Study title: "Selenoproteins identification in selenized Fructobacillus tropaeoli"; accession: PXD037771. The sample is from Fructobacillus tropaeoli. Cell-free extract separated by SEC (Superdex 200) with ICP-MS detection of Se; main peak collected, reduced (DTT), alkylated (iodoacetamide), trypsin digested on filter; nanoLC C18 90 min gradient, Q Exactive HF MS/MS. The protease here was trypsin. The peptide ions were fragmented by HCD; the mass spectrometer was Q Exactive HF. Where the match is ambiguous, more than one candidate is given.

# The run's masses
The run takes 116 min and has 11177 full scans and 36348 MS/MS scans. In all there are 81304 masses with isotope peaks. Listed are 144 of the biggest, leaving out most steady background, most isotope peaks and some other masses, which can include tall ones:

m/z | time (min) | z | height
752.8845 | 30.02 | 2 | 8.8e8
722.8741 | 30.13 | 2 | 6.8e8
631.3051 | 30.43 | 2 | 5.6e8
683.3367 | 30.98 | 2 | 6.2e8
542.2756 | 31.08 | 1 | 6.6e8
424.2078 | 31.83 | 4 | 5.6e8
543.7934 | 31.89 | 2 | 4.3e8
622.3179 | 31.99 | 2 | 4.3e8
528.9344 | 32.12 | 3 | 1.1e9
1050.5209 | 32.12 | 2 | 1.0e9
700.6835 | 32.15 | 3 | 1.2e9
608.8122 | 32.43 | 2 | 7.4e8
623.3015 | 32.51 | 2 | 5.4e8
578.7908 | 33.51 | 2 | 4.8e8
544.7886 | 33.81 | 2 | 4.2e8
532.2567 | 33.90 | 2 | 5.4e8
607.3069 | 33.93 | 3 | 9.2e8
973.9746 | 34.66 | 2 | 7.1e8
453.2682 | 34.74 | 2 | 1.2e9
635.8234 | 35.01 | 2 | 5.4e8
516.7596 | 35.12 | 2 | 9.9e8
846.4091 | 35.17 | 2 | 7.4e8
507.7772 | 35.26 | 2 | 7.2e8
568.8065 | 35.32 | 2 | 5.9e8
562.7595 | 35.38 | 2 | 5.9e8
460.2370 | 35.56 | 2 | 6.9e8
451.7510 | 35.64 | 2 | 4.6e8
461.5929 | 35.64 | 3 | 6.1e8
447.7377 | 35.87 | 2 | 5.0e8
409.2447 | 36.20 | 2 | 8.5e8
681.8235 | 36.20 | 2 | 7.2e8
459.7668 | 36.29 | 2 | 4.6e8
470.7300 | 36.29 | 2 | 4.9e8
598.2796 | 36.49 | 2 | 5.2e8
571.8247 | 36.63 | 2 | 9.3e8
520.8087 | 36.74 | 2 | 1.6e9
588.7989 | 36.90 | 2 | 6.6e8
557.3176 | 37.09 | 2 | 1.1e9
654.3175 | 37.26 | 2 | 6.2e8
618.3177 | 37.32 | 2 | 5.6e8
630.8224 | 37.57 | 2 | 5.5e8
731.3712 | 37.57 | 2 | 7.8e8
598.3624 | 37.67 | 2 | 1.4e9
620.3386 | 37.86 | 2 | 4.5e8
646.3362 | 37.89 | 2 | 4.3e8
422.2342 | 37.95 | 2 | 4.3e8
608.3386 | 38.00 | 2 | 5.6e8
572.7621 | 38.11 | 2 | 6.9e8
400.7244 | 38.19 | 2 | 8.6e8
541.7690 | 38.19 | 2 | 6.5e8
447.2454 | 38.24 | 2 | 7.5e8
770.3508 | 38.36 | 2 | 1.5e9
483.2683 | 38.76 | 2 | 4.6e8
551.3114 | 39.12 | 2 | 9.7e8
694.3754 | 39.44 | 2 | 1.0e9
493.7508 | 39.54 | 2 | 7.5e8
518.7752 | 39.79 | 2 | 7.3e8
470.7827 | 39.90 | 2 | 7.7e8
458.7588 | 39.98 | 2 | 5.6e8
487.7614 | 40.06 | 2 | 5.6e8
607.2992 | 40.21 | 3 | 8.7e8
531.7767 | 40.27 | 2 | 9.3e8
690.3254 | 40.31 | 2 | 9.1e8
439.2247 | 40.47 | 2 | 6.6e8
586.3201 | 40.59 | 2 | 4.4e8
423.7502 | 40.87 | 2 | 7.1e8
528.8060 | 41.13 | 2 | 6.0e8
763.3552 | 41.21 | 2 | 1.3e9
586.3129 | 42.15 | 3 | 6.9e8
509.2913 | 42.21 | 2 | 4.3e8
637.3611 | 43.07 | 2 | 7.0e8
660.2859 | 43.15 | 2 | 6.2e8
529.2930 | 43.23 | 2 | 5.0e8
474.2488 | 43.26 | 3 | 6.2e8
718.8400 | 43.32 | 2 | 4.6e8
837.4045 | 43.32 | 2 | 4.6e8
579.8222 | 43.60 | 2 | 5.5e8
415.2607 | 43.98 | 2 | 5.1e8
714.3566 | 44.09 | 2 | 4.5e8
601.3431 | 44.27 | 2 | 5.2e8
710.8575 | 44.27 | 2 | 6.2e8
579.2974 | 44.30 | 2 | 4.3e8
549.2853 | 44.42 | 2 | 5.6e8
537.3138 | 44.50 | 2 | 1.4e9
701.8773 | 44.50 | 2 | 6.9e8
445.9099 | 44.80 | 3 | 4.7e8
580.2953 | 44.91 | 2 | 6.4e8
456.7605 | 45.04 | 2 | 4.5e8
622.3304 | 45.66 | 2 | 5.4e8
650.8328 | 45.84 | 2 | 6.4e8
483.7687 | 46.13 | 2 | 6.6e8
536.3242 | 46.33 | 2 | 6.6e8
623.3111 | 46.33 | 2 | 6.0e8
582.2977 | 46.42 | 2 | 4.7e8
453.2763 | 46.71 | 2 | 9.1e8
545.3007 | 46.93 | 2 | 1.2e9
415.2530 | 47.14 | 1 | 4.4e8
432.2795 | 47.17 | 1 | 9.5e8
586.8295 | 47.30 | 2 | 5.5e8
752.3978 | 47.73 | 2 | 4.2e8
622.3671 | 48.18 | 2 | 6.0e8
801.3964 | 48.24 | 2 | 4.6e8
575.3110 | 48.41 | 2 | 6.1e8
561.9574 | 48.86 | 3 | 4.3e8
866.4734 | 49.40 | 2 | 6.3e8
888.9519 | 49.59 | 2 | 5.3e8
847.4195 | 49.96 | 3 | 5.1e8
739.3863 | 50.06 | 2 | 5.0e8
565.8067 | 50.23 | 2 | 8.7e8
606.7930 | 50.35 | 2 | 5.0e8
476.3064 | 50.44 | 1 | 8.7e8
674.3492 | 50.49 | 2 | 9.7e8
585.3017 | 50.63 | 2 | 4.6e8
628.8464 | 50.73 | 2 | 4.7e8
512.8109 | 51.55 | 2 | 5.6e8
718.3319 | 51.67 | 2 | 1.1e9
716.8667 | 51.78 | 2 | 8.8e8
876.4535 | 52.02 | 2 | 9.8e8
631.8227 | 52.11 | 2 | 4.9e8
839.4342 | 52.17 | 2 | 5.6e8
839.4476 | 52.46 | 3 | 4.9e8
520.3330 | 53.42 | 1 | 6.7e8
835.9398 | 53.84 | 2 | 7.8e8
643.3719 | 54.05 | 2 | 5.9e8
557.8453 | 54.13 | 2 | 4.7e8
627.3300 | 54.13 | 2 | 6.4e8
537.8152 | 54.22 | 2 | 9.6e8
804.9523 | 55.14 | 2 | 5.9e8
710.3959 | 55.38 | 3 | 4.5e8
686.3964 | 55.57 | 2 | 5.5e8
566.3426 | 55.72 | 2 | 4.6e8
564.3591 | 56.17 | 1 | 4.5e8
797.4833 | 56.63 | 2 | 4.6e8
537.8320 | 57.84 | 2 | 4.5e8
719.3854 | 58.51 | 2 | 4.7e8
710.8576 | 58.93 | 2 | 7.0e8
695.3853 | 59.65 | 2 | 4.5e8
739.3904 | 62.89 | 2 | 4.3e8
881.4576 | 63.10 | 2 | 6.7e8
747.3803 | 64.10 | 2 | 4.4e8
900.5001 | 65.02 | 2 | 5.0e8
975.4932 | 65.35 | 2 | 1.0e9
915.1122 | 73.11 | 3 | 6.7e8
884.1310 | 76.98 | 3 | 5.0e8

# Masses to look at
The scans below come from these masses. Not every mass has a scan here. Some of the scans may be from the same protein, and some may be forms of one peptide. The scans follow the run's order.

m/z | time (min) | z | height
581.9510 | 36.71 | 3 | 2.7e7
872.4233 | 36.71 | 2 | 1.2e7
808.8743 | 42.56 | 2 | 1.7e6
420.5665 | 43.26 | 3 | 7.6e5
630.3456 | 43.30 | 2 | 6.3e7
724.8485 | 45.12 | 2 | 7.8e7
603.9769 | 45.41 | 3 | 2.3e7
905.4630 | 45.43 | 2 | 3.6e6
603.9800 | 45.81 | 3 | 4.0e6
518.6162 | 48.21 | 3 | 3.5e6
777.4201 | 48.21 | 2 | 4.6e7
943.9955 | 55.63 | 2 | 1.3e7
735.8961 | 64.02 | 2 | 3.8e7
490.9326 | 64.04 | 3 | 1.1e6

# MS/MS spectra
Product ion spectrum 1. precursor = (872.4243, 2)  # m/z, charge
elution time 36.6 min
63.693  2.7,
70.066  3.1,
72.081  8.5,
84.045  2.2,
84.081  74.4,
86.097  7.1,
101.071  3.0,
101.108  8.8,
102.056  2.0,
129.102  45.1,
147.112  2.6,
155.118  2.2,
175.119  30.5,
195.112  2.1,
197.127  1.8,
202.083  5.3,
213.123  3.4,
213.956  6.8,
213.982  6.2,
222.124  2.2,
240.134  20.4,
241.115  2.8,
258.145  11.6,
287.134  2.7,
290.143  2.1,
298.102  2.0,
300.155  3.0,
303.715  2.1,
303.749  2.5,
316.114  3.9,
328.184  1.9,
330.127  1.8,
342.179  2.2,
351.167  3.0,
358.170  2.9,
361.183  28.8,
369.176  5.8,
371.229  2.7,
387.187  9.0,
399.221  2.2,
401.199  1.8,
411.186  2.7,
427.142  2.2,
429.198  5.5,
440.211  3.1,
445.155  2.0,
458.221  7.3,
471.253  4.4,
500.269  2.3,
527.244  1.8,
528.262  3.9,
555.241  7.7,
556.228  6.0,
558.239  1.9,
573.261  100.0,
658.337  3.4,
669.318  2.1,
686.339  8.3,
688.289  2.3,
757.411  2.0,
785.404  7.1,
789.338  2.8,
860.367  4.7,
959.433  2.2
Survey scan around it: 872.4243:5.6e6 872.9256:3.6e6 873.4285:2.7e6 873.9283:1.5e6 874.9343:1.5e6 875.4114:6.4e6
Annotated peaks:
  175.119 y1 +R
  290.143 y2 +D
  361.183 y3 +A
  688.289 y6 +DPD
  789.338 y7 +T
  860.367 y8 +A
  959.433 y9 +V
  258.145 b2 +KE
  387.187 b3 +E
  458.221 b4 +A
  686.339 b6 +DL
  785.404 b7 +V
  240.134 b2-18
  241.115 b2-17
  369.176 b3-18
  440.211 b4-18
  555.241 b5-18
  556.228 b5-17
  101.108 a1
  658.337 a6
  757.411 a7
  298.102 EAD-18 internal
  300.155 ADL internal
  316.114 EAD internal
  328.184 DLV internal
  330.127 EEA internal
  371.229 VVAT internal
  399.221 ADLV internal
  429.198 EADL internal
  445.155 EEAD internal
  70.066 imm(P)
  72.081 imm(V)
  84.045 imm(E-18)
  84.081 imm(K-17)
  86.097 imm(L/I)
  102.056 imm(E)
First choice: KEEADLVVATDPDADR
Confidence: 0.99
Alternatives: nothing close

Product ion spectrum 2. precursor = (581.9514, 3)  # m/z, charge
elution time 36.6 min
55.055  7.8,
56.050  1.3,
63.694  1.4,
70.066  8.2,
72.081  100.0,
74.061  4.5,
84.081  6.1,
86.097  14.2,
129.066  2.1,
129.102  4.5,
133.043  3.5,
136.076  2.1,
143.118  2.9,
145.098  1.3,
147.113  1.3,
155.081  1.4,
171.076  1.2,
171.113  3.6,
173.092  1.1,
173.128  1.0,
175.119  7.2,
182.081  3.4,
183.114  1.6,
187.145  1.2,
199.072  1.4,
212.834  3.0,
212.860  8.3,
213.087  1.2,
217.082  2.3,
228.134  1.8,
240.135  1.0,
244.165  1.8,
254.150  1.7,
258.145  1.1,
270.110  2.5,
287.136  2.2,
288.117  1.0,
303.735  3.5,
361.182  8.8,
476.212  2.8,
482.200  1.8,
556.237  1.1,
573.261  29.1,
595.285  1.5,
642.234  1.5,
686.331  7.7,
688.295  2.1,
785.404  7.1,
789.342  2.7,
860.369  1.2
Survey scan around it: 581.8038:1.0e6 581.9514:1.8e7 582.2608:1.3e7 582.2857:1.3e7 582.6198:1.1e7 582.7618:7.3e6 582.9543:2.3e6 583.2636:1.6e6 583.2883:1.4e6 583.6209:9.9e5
The same neutral mass as scan 1, in a different charge state and at about the same time. Shared peaks include scan 1's b2, b6, b7, y1, y3, y6, y7 and y8.
Annotated peaks:
  175.119 y1 +R
  361.182 y3 +AD
  476.212 y4 +D
  287.136 y5^2 +P
  688.295 y6 +D
  789.342 y7 +T
  860.369 y8 +A
  258.145 b2 +KE
  573.261 b5 +EAD
  686.331 b6 +L
  785.404 b7 +V
  556.237 y5-17
  240.135 b2-18
  143.118 VA-28 internal
  145.098 AT-28 internal
  155.081 AT-18 internal
  171.113 VA internal
  173.092 AT internal
  199.072 TD-18 internal
  213.087 DP internal
  217.082 TD internal
  270.110 ATD-18 internal
  288.117 ATD internal
  70.066 imm(P)
  72.081 imm(V)
  74.061 imm(T)
  84.081 imm(K-17)
  86.097 imm(L/I)
First choice: KEEADLVVATDPDADR
Confidence: 0.99
Alternatives: nothing close

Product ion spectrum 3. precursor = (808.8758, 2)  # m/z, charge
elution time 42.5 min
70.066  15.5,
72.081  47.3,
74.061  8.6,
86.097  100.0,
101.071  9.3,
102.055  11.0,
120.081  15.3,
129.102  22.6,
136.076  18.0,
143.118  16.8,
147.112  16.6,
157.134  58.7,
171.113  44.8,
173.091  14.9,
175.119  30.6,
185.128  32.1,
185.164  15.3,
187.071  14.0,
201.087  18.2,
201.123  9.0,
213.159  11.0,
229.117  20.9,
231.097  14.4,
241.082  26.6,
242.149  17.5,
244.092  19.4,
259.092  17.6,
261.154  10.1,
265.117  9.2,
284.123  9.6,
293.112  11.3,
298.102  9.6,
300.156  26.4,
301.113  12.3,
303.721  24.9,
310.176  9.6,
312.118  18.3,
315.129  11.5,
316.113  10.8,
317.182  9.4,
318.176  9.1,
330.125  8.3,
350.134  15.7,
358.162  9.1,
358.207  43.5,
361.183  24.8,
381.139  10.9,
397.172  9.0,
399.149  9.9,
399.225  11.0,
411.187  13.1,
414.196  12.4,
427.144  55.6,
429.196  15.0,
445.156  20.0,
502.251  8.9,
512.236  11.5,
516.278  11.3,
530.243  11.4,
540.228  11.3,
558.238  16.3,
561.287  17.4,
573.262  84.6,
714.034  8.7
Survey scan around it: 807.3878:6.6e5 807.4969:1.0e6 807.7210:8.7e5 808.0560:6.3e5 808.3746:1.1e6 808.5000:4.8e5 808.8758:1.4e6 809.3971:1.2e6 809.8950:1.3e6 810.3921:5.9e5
Annotated peaks:
  175.119 y1 +R
  361.183 y3 +AD
  573.262 y5 +PD
  259.092 b2 +EE
  330.125 b3 +A
  445.156 b4 +D
  558.238 b5 +L
  241.082 b2-18
  312.118 b3-18
  427.144 b4-18
  540.228 b5-18
  102.055 a1
  231.097 a2
  530.243 a5
  284.123 PDA internal
  298.102 EAD-18 internal
  300.156 ADL internal
  316.113 EAD internal
  399.149 DPDA internal
  399.225 ADLV internal
  429.196 EADL internal
  70.066 imm(P)
  72.081 imm(V)
  74.061 imm(T)
  86.097 imm(L/I)
First choice: EEADLVVATDPDADR picked at isotope +1
Confidence: 0.99
Alternatives: nothing close

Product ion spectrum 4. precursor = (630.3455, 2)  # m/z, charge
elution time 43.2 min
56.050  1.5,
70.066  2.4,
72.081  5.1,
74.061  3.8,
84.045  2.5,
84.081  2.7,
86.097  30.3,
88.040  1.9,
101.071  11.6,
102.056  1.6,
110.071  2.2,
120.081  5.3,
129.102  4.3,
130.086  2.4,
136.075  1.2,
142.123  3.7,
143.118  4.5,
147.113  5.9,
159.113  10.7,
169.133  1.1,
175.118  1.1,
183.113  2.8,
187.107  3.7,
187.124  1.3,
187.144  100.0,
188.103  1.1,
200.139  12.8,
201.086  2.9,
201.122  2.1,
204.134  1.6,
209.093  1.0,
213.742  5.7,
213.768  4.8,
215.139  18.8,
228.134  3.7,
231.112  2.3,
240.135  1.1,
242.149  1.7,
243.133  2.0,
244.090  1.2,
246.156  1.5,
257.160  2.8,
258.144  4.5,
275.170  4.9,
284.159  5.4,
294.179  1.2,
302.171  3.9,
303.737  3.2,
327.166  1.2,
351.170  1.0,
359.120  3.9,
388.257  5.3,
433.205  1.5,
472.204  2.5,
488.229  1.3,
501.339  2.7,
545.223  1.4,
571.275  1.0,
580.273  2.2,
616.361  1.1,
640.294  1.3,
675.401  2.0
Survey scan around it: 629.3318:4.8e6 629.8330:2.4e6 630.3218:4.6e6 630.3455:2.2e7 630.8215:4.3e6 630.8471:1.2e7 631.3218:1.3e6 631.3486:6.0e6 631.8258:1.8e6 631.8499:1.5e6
Annotated peaks:
  147.113 y1 +K
  275.170 y2 +Q
  388.257 y3 +I
  501.339 y4 +L
  616.361 y5 +D
  215.139 b2 +TI
  302.171 b3 +S
  129.102 y1-18
  130.086 y1-17
  257.160 y2-18
  258.144 y2-17
  284.159 b3-18
  74.061 a1
  187.144 a2
  159.113 SV-28 internal
  183.113 IS-18 internal
  187.107 SV internal
  201.122 IS internal
  242.149 IQ internal
  244.090 DQ internal
  359.120 DQD internal
  472.204 DQDL internal
  72.081 imm(V)
  84.045 imm(Q-17)
  84.081 imm(K-17)
  86.097 imm(L/I)
  88.040 imm(D)
  101.071 imm(Q)
First choice: TISVDQDLIQK
Confidence: 0.99
Alternatives: nothing close

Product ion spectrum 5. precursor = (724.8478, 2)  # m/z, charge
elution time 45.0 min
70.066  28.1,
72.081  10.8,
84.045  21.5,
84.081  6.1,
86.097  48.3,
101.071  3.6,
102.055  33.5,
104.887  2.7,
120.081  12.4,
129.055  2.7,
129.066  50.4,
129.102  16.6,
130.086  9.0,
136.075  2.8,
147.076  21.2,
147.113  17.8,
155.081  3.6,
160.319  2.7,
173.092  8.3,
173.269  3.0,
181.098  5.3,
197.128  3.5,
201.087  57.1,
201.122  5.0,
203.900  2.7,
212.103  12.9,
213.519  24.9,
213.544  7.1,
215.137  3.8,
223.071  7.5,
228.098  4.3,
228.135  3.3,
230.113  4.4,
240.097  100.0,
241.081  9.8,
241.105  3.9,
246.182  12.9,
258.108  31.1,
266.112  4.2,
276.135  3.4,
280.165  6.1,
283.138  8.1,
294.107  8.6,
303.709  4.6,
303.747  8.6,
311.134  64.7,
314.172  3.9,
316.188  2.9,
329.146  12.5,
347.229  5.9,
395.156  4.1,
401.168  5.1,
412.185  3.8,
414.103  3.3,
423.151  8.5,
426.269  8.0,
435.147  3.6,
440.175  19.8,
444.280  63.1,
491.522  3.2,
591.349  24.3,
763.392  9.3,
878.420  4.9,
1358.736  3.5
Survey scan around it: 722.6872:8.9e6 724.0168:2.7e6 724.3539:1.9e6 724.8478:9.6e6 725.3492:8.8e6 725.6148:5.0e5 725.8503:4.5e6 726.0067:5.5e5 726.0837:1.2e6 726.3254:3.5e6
Annotated peaks:
  147.113 y1 +K
  246.182 y2 +V
  347.229 y3 +T
  444.280 y4 +P
  591.349 y5 +F
  763.392 y7 +GD
  878.420 y8 +D
  258.108 b2 +EQ
  329.146 b3 +A
  129.102 y1-18
  130.086 y1-17
  426.269 y4-18
  240.097 b2-18
  241.081 b2-17
  311.134 b3-18
  440.175 b4-18
  102.055 a1
  230.113 a2
  173.092 AE-28 internal
  201.087 AE internal
  201.122 TV internal
  314.172 AEL internal
  401.168 LDGD internal
  435.147 DGDF internal
  70.066 imm(P)
  72.081 imm(V)
  84.045 imm(E-18)
  84.081 imm(K-17)
  86.097 imm(L/I)
  101.071 imm(Q)
  120.081 imm(F)
First choice: EQAELDGDFPTVK
Confidence: 0.99
Alternatives: nothing close

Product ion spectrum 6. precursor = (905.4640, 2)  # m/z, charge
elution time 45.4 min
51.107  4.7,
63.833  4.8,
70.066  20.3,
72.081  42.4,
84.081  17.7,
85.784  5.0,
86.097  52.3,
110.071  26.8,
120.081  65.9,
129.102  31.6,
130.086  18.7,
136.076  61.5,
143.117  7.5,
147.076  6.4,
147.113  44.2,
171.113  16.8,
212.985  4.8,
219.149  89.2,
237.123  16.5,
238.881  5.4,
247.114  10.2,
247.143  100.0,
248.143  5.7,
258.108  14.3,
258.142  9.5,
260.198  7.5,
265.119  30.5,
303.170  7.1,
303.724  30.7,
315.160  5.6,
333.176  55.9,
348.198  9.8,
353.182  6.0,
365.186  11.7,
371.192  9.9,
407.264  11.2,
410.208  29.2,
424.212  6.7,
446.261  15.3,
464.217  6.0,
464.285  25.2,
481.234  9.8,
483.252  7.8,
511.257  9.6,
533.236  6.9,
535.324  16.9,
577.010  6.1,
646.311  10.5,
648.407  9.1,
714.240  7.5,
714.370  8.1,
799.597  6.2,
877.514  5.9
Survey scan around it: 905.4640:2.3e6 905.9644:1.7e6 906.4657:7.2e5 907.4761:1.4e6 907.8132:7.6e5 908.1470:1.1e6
Annotated peaks:
  147.113 y1 +K
  333.176 y3 +GE
  446.261 y4 +I
  247.143 b2 +FV
  410.208 b3 +Y
  511.257 b4 +T
  129.102 y1-18
  130.086 y1-17
  258.142 y2-18
  219.149 a2
  143.117 IG-28 internal
  171.113 IG internal
  237.123 YT-28 internal
  265.119 YT internal
  70.066 imm(P)
  72.081 imm(V)
  84.081 imm(K-17)
  86.097 imm(L/I)
  110.071 imm(H)
  120.081 imm(F)
  136.076 imm(Y)
First choice: FVYTPLHGTGQYIGEK
Confidence: 0.90
Alternatives: nothing close

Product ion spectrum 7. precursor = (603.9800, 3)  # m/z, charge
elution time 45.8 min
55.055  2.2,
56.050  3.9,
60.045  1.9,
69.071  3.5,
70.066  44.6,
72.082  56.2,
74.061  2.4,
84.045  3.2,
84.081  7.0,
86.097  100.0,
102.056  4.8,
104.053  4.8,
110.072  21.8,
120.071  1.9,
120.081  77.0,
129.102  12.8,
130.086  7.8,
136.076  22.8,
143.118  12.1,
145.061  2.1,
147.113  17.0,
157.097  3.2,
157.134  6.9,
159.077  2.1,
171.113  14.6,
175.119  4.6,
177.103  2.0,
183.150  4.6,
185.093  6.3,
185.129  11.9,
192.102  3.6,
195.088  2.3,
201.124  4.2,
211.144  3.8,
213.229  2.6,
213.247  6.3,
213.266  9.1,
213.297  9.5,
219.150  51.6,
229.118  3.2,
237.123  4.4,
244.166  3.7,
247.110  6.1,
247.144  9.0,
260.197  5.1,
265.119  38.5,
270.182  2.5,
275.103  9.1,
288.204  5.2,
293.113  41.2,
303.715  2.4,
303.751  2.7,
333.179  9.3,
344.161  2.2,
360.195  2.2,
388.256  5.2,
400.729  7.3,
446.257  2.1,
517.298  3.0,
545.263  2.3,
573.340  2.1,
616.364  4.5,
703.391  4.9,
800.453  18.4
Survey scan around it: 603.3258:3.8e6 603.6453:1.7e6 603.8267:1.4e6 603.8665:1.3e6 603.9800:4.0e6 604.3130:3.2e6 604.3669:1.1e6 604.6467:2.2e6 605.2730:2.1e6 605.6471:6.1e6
The same neutral mass as scan 6, at another charge and at about the same time. The peaks in common include scan 6's b2, y1, y3 and y4.
Annotated peaks:
  147.113 y1 +K
  74.061 y1^2
  333.179 y3 +GE
  446.257 y4 +I
  545.263 y10^2
  247.144 b2 +FV
  129.102 y1-18
  130.086 y1-17
  360.195 y6-18^2
  703.391 b6-18
  219.150 a2
  143.118 IG-28 internal
  159.077 GT internal
  171.113 IG internal
  183.150 PL-28 internal
  195.088 HG internal
  211.144 PL internal
  237.123 YT-28 internal
  247.110 YT-18 internal
  265.119 YT internal
  70.066 imm(P)
  72.082 imm(V)
  84.045 imm(E-18)
  84.081 imm(K-17)
  86.097 imm(L/I)
  102.056 imm(E)
  110.072 imm(H)
  120.081 imm(F)
  136.076 imm(Y)
First choice: FVYTPLHGTGQYIGEK
Confidence: 0.60
Alternatives: nothing close
Probable co-eluting peptide: EYIPSVEAGLK, charge 2, m/z 603.32; its peaks: y2 260.197, b2 293.113, y4 388.256, y5 517.298, y6 616.364, y8 800.453

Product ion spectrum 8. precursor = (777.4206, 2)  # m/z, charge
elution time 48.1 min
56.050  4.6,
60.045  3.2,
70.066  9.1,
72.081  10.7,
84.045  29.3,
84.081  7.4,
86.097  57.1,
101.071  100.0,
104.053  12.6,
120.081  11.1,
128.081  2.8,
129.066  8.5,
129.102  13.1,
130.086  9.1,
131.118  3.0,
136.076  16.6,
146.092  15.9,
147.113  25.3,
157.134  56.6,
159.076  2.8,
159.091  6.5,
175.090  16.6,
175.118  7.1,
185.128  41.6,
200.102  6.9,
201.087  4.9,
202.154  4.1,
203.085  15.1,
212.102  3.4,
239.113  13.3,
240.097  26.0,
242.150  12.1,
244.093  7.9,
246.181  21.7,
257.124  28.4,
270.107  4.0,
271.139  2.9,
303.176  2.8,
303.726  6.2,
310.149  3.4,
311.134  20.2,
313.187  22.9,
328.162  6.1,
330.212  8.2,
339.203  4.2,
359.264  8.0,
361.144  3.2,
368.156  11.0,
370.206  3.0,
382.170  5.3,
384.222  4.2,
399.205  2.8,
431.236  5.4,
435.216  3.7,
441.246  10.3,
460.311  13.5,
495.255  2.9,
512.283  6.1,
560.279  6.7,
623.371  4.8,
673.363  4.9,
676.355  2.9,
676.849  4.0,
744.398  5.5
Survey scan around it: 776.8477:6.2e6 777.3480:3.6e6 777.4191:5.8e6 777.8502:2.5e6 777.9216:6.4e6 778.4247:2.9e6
Annotated peaks:
  147.113 y1 +K
  246.181 y2 +V
  359.264 y3 +I
  460.311 y4 +T
  623.371 y5 +Y
  185.128 b2 +AL
  313.187 b3 +Q
  441.246 b4 +Q
  512.283 b5 +A
  129.102 y1-18
  130.086 y1-17
  676.355 y12-18^2
  676.849 y12-17^2
  495.255 b5-17
  157.134 a2
  129.066 AG internal
  200.102 QA internal
  242.150 LQ internal
  257.124 QQ internal
  328.162 QQA internal
  370.206 LQQ internal
  72.081 imm(V)
  84.045 imm(Q-17)
  84.081 imm(K-17)
  86.097 imm(L/I)
  101.071 imm(Q)
  120.081 imm(F)
  136.076 imm(Y)
First choice: ALQQAGFTNYTIVK
Confidence: 0.99
Alternatives: nothing close
Probable co-eluting peptide: MASSDWMAIEQQR, charge 2, m/z 776.85; its peaks: y1 175.118, b2 203.085, y2 303.176, y3 431.236, y4 560.279, y5 673.363, y6 744.398

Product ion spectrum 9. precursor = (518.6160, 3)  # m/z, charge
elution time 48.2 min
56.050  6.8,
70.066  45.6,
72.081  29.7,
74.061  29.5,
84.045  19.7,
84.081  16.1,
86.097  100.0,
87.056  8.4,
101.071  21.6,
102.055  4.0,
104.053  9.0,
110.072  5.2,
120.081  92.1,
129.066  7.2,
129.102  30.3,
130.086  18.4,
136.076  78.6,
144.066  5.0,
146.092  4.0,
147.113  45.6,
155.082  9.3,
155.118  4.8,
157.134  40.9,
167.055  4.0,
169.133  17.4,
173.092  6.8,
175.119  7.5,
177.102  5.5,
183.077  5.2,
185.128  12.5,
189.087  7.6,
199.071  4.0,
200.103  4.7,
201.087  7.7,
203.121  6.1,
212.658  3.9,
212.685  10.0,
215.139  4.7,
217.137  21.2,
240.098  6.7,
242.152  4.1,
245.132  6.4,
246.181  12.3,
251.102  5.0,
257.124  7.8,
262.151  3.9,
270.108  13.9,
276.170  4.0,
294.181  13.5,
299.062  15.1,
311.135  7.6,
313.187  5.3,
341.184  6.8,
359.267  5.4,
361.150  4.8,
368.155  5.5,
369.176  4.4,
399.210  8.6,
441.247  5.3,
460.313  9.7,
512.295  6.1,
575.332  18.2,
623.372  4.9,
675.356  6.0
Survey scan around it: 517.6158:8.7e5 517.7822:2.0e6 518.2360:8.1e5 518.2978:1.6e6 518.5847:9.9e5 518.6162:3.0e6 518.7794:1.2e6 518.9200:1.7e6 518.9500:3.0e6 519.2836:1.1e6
Same neutral mass as scan 8, at another charge and at about the same time. Recurring here: scan 8's b2, b3, b4, y1, y2, y3, y4 and y5.
Annotated peaks:
  147.113 y1 +K
  74.061 y1^2
  246.181 y2 +V
  359.267 y3 +I
  460.313 y4 +T
  623.372 y5 +Y
  185.128 b2 +AL
  313.187 b3 +Q
  441.247 b4 +Q
  129.102 y1-18
  130.086 y1-17
  157.134 a2
  129.066 AG internal
  200.103 QA internal
  215.139 TI internal
  242.152 LQ internal
  257.124 QQ internal
  72.081 imm(V)
  84.045 imm(Q-17)
  84.081 imm(K-17)
  86.097 imm(L/I)
  87.056 imm(N)
  101.071 imm(Q)
  120.081 imm(F)
  136.076 imm(Y)
First choice: ALQQAGFTNYTIVK
Confidence: 0.99
Alternatives: nothing close

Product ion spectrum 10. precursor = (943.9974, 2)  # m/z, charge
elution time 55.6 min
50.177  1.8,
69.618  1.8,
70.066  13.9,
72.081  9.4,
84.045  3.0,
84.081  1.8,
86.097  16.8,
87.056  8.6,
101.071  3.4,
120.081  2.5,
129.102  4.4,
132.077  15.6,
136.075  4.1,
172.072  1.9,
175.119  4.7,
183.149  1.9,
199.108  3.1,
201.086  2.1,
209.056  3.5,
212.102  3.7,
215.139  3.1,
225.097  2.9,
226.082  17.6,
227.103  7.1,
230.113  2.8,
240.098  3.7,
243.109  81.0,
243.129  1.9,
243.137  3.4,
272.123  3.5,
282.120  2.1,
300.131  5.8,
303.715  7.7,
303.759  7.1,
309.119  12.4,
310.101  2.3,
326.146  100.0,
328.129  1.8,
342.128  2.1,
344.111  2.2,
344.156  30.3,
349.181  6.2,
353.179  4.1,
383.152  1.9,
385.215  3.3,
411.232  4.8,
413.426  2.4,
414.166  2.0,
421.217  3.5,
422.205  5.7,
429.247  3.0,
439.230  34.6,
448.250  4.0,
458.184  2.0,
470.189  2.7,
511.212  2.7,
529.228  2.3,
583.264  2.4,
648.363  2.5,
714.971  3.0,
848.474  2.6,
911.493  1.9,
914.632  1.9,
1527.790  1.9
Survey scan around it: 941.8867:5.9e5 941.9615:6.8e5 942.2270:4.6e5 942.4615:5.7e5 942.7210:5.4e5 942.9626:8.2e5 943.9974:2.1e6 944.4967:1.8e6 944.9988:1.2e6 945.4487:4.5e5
Annotated peaks:
  175.119 y1 +R
  349.181 y3 +SS
  448.250 y4 +V
  648.363 y6 +SI
  848.474 y8 +VT
  243.109 b2 +NQ
  344.156 b3 +T
  225.097 b2-18
  226.082 b2-17
  326.146 b3-18
  439.230 b4-18
  87.056 a1
  199.108 PE-28 internal
  212.102 QT-18 internal
  215.139 TL internal
  227.103 PE internal
  230.113 QT internal
  342.128 PEN[Deamidated] internal
  470.189 PEN[Deamidated]GA internal
  70.066 imm(P)
  72.081 imm(V)
  84.045 imm(E-18)
  86.097 imm(L/I)
  101.071 imm(Q)
First choice: NQTLPEN[Deamidated]GAIVTSIVSSR
Confidence: 0.60
Alternatives: nothing close

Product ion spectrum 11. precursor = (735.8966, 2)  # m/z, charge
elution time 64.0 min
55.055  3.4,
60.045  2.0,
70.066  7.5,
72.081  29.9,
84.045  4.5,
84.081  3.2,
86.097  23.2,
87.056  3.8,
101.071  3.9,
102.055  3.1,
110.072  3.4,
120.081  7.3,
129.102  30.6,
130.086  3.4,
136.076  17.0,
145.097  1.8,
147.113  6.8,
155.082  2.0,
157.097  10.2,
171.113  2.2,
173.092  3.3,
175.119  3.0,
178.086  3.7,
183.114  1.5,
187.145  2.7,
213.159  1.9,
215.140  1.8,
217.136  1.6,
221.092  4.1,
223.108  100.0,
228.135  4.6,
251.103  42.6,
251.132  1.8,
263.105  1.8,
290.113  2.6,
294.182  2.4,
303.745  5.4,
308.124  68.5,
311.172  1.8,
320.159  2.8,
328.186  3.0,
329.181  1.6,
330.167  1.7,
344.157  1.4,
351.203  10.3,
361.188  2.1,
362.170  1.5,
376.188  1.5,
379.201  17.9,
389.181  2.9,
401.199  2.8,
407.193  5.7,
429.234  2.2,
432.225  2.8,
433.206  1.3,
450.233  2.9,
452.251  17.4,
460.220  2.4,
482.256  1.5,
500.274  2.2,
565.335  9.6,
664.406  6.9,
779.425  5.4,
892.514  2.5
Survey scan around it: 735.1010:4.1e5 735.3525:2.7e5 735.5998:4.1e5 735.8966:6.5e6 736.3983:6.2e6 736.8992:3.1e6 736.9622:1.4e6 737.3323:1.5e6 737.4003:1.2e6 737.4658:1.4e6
Annotated peaks:
  147.113 y1 +K
  294.182 y2 +F
  351.203 y3 +G
  452.251 y4 +T
  565.335 y5 +L
  664.406 y6 +V
  779.425 y7 +D
  892.514 y8 +L
  251.103 b2 +SY
  308.124 b3 +G
  407.193 b4 +V
  129.102 y1-18
  130.086 y1-17
  290.113 b3-18
  389.181 b4-18
  460.220 b5-18
  60.045 a1
  223.108 a2
  145.097 AT-28 internal
  155.082 AT-18 internal
  157.097 GV internal
  171.113 VA internal
  173.092 AT internal
  187.145 TL-28 internal
  213.159 VL internal
  215.140 TL internal
  221.092 YG internal
  228.135 GVA internal
  320.159 YGV internal
  328.186 LDV internal
  329.181 GVAT internal
  330.167 TLD internal
  429.234 TLDV internal
  72.081 imm(V)
  84.081 imm(K-17)
  86.097 imm(L/I)
  120.081 imm(F)
  136.076 imm(Y)
First choice: SYGVATLDVLTGFK
Confidence: 0.99
Alternatives: nothing close

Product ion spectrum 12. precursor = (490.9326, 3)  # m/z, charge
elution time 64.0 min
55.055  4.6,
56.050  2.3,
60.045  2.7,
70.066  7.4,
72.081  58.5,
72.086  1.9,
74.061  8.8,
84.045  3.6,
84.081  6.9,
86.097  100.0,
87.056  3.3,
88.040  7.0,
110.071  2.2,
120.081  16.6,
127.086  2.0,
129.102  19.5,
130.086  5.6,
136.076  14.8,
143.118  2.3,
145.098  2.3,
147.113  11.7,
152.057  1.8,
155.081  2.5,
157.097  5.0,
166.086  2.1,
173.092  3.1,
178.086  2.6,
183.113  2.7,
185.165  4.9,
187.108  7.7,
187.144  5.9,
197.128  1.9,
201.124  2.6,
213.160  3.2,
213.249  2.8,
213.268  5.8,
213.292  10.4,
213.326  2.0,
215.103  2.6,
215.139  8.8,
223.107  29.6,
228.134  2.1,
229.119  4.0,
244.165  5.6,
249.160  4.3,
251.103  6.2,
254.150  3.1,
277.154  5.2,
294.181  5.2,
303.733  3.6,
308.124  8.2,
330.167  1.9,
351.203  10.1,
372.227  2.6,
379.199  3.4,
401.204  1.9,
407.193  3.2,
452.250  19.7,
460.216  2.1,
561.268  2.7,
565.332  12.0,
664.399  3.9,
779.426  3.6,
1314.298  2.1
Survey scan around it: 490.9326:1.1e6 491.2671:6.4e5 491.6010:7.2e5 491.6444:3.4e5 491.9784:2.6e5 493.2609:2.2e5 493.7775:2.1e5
Same neutral mass as scan 11, in a different charge state and at about the same time. The peaks in common include scan 11's b4, y1, y2, y3, y4, y5, y6 and y7.
Annotated peaks:
  147.113 y1 +K
  74.061 y1^2
  294.181 y2 +F
  351.203 y3 +G
  452.250 y4 +T
  565.332 y5 +L
  664.399 y6 +V
  779.426 y7 +D
  251.103 b2 +SY
  308.124 b3 +G
  407.193 b4 +V
  129.102 y1-18
  130.086 y1-17
  277.154 y2-17
  460.216 b5-18
  561.268 b6-18
  60.045 a1
  223.107 a2
  379.199 a4
  145.098 AT-28 internal
  155.081 AT-18 internal
  157.097 GV internal
  173.092 AT internal
  185.165 VL-28 internal
  187.108 DV-28 internal
  187.144 TL-28 internal
  197.128 TL-18 internal
  201.124 LD-28 internal
  213.160 VL internal
  215.103 DV internal
  215.139 TL internal
  228.134 GVA internal
  229.119 LD internal
  330.167 TLD internal
  401.204 ATLD internal
  72.081 imm(V)
  84.081 imm(K-17)
  86.097 imm(L/I)
  88.040 imm(D)
  120.081 imm(F)
  136.076 imm(Y)
First choice: SYGVATLDVLTGFK
Confidence: 0.99
Alternatives: nothing close

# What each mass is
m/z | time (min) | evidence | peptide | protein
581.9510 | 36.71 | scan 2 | KEEADLVVATDPDADR | phosphoglucomutase (alpha-D-glucose-1,6-bisphosphate-dependent) (A0ABM9MQI1)
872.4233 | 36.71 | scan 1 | KEEADLVVATDPDADR | phosphoglucomutase (alpha-D-glucose-1,6-bisphosphate-dependent) (A0ABM9MQI1)
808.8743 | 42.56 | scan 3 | EEADLVVATDPDADR picked at isotope +1 | phosphoglucomutase (alpha-D-glucose-1,6-bisphosphate-dependent) (A0ABM9MQI1)
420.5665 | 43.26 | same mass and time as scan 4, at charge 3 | TISVDQDLIQK | phosphoglucomutase (alpha-D-glucose-1,6-bisphosphate-dependent) (A0ABM9MQI1)
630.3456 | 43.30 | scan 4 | TISVDQDLIQK | phosphoglucomutase (alpha-D-glucose-1,6-bisphosphate-dependent) (A0ABM9MQI1)
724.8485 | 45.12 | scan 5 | EQAELDGDFPTVK | phosphoglucomutase (alpha-D-glucose-1,6-bisphosphate-dependent) (A0ABM9MQI1)
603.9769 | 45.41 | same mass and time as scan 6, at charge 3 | FVYTPLHGTGQYIGEK | phosphoglucomutase (alpha-D-glucose-1,6-bisphosphate-dependent) (A0ABM9MQI1)
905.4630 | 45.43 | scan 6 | FVYTPLHGTGQYIGEK | phosphoglucomutase (alpha-D-glucose-1,6-bisphosphate-dependent) (A0ABM9MQI1)
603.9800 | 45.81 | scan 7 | FVYTPLHGTGQYIGEK (uncertain) | phosphoglucomutase (alpha-D-glucose-1,6-bisphosphate-dependent) (A0ABM9MQI1), if the peptide is right
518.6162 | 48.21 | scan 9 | ALQQAGFTNYTIVK | phosphoglucomutase (alpha-D-glucose-1,6-bisphosphate-dependent) (A0ABM9MQI1)
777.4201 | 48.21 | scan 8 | ALQQAGFTNYTIVK | phosphoglucomutase (alpha-D-glucose-1,6-bisphosphate-dependent) (A0ABM9MQI1)
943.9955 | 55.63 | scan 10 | NQTLPEN[Deamidated]GAIVTSIVSSR (uncertain) | phosphoglucomutase (alpha-D-glucose-1,6-bisphosphate-dependent) (A0ABM9MQI1), if the peptide is right
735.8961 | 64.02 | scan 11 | SYGVATLDVLTGFK | phosphoglucomutase (alpha-D-glucose-1,6-bisphosphate-dependent) (A0ABM9MQI1)
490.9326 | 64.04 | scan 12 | SYGVATLDVLTGFK | phosphoglucomutase (alpha-D-glucose-1,6-bisphosphate-dependent) (A0ABM9MQI1)

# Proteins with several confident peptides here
- Scans 1, 2, 3, 4, 5, 6, 8, 9, 11 and 12: 7 peptides of phosphoglucomutase (alpha-D-glucose-1,6-bisphosphate-dependent) (R53137_KAKDMLNK_00391, A0ABM9MQI1). These scans cover residues 209-219, 226-268, 287-302 and 362-375 of its 567 residues. Scans 7 and 10 may belong here too.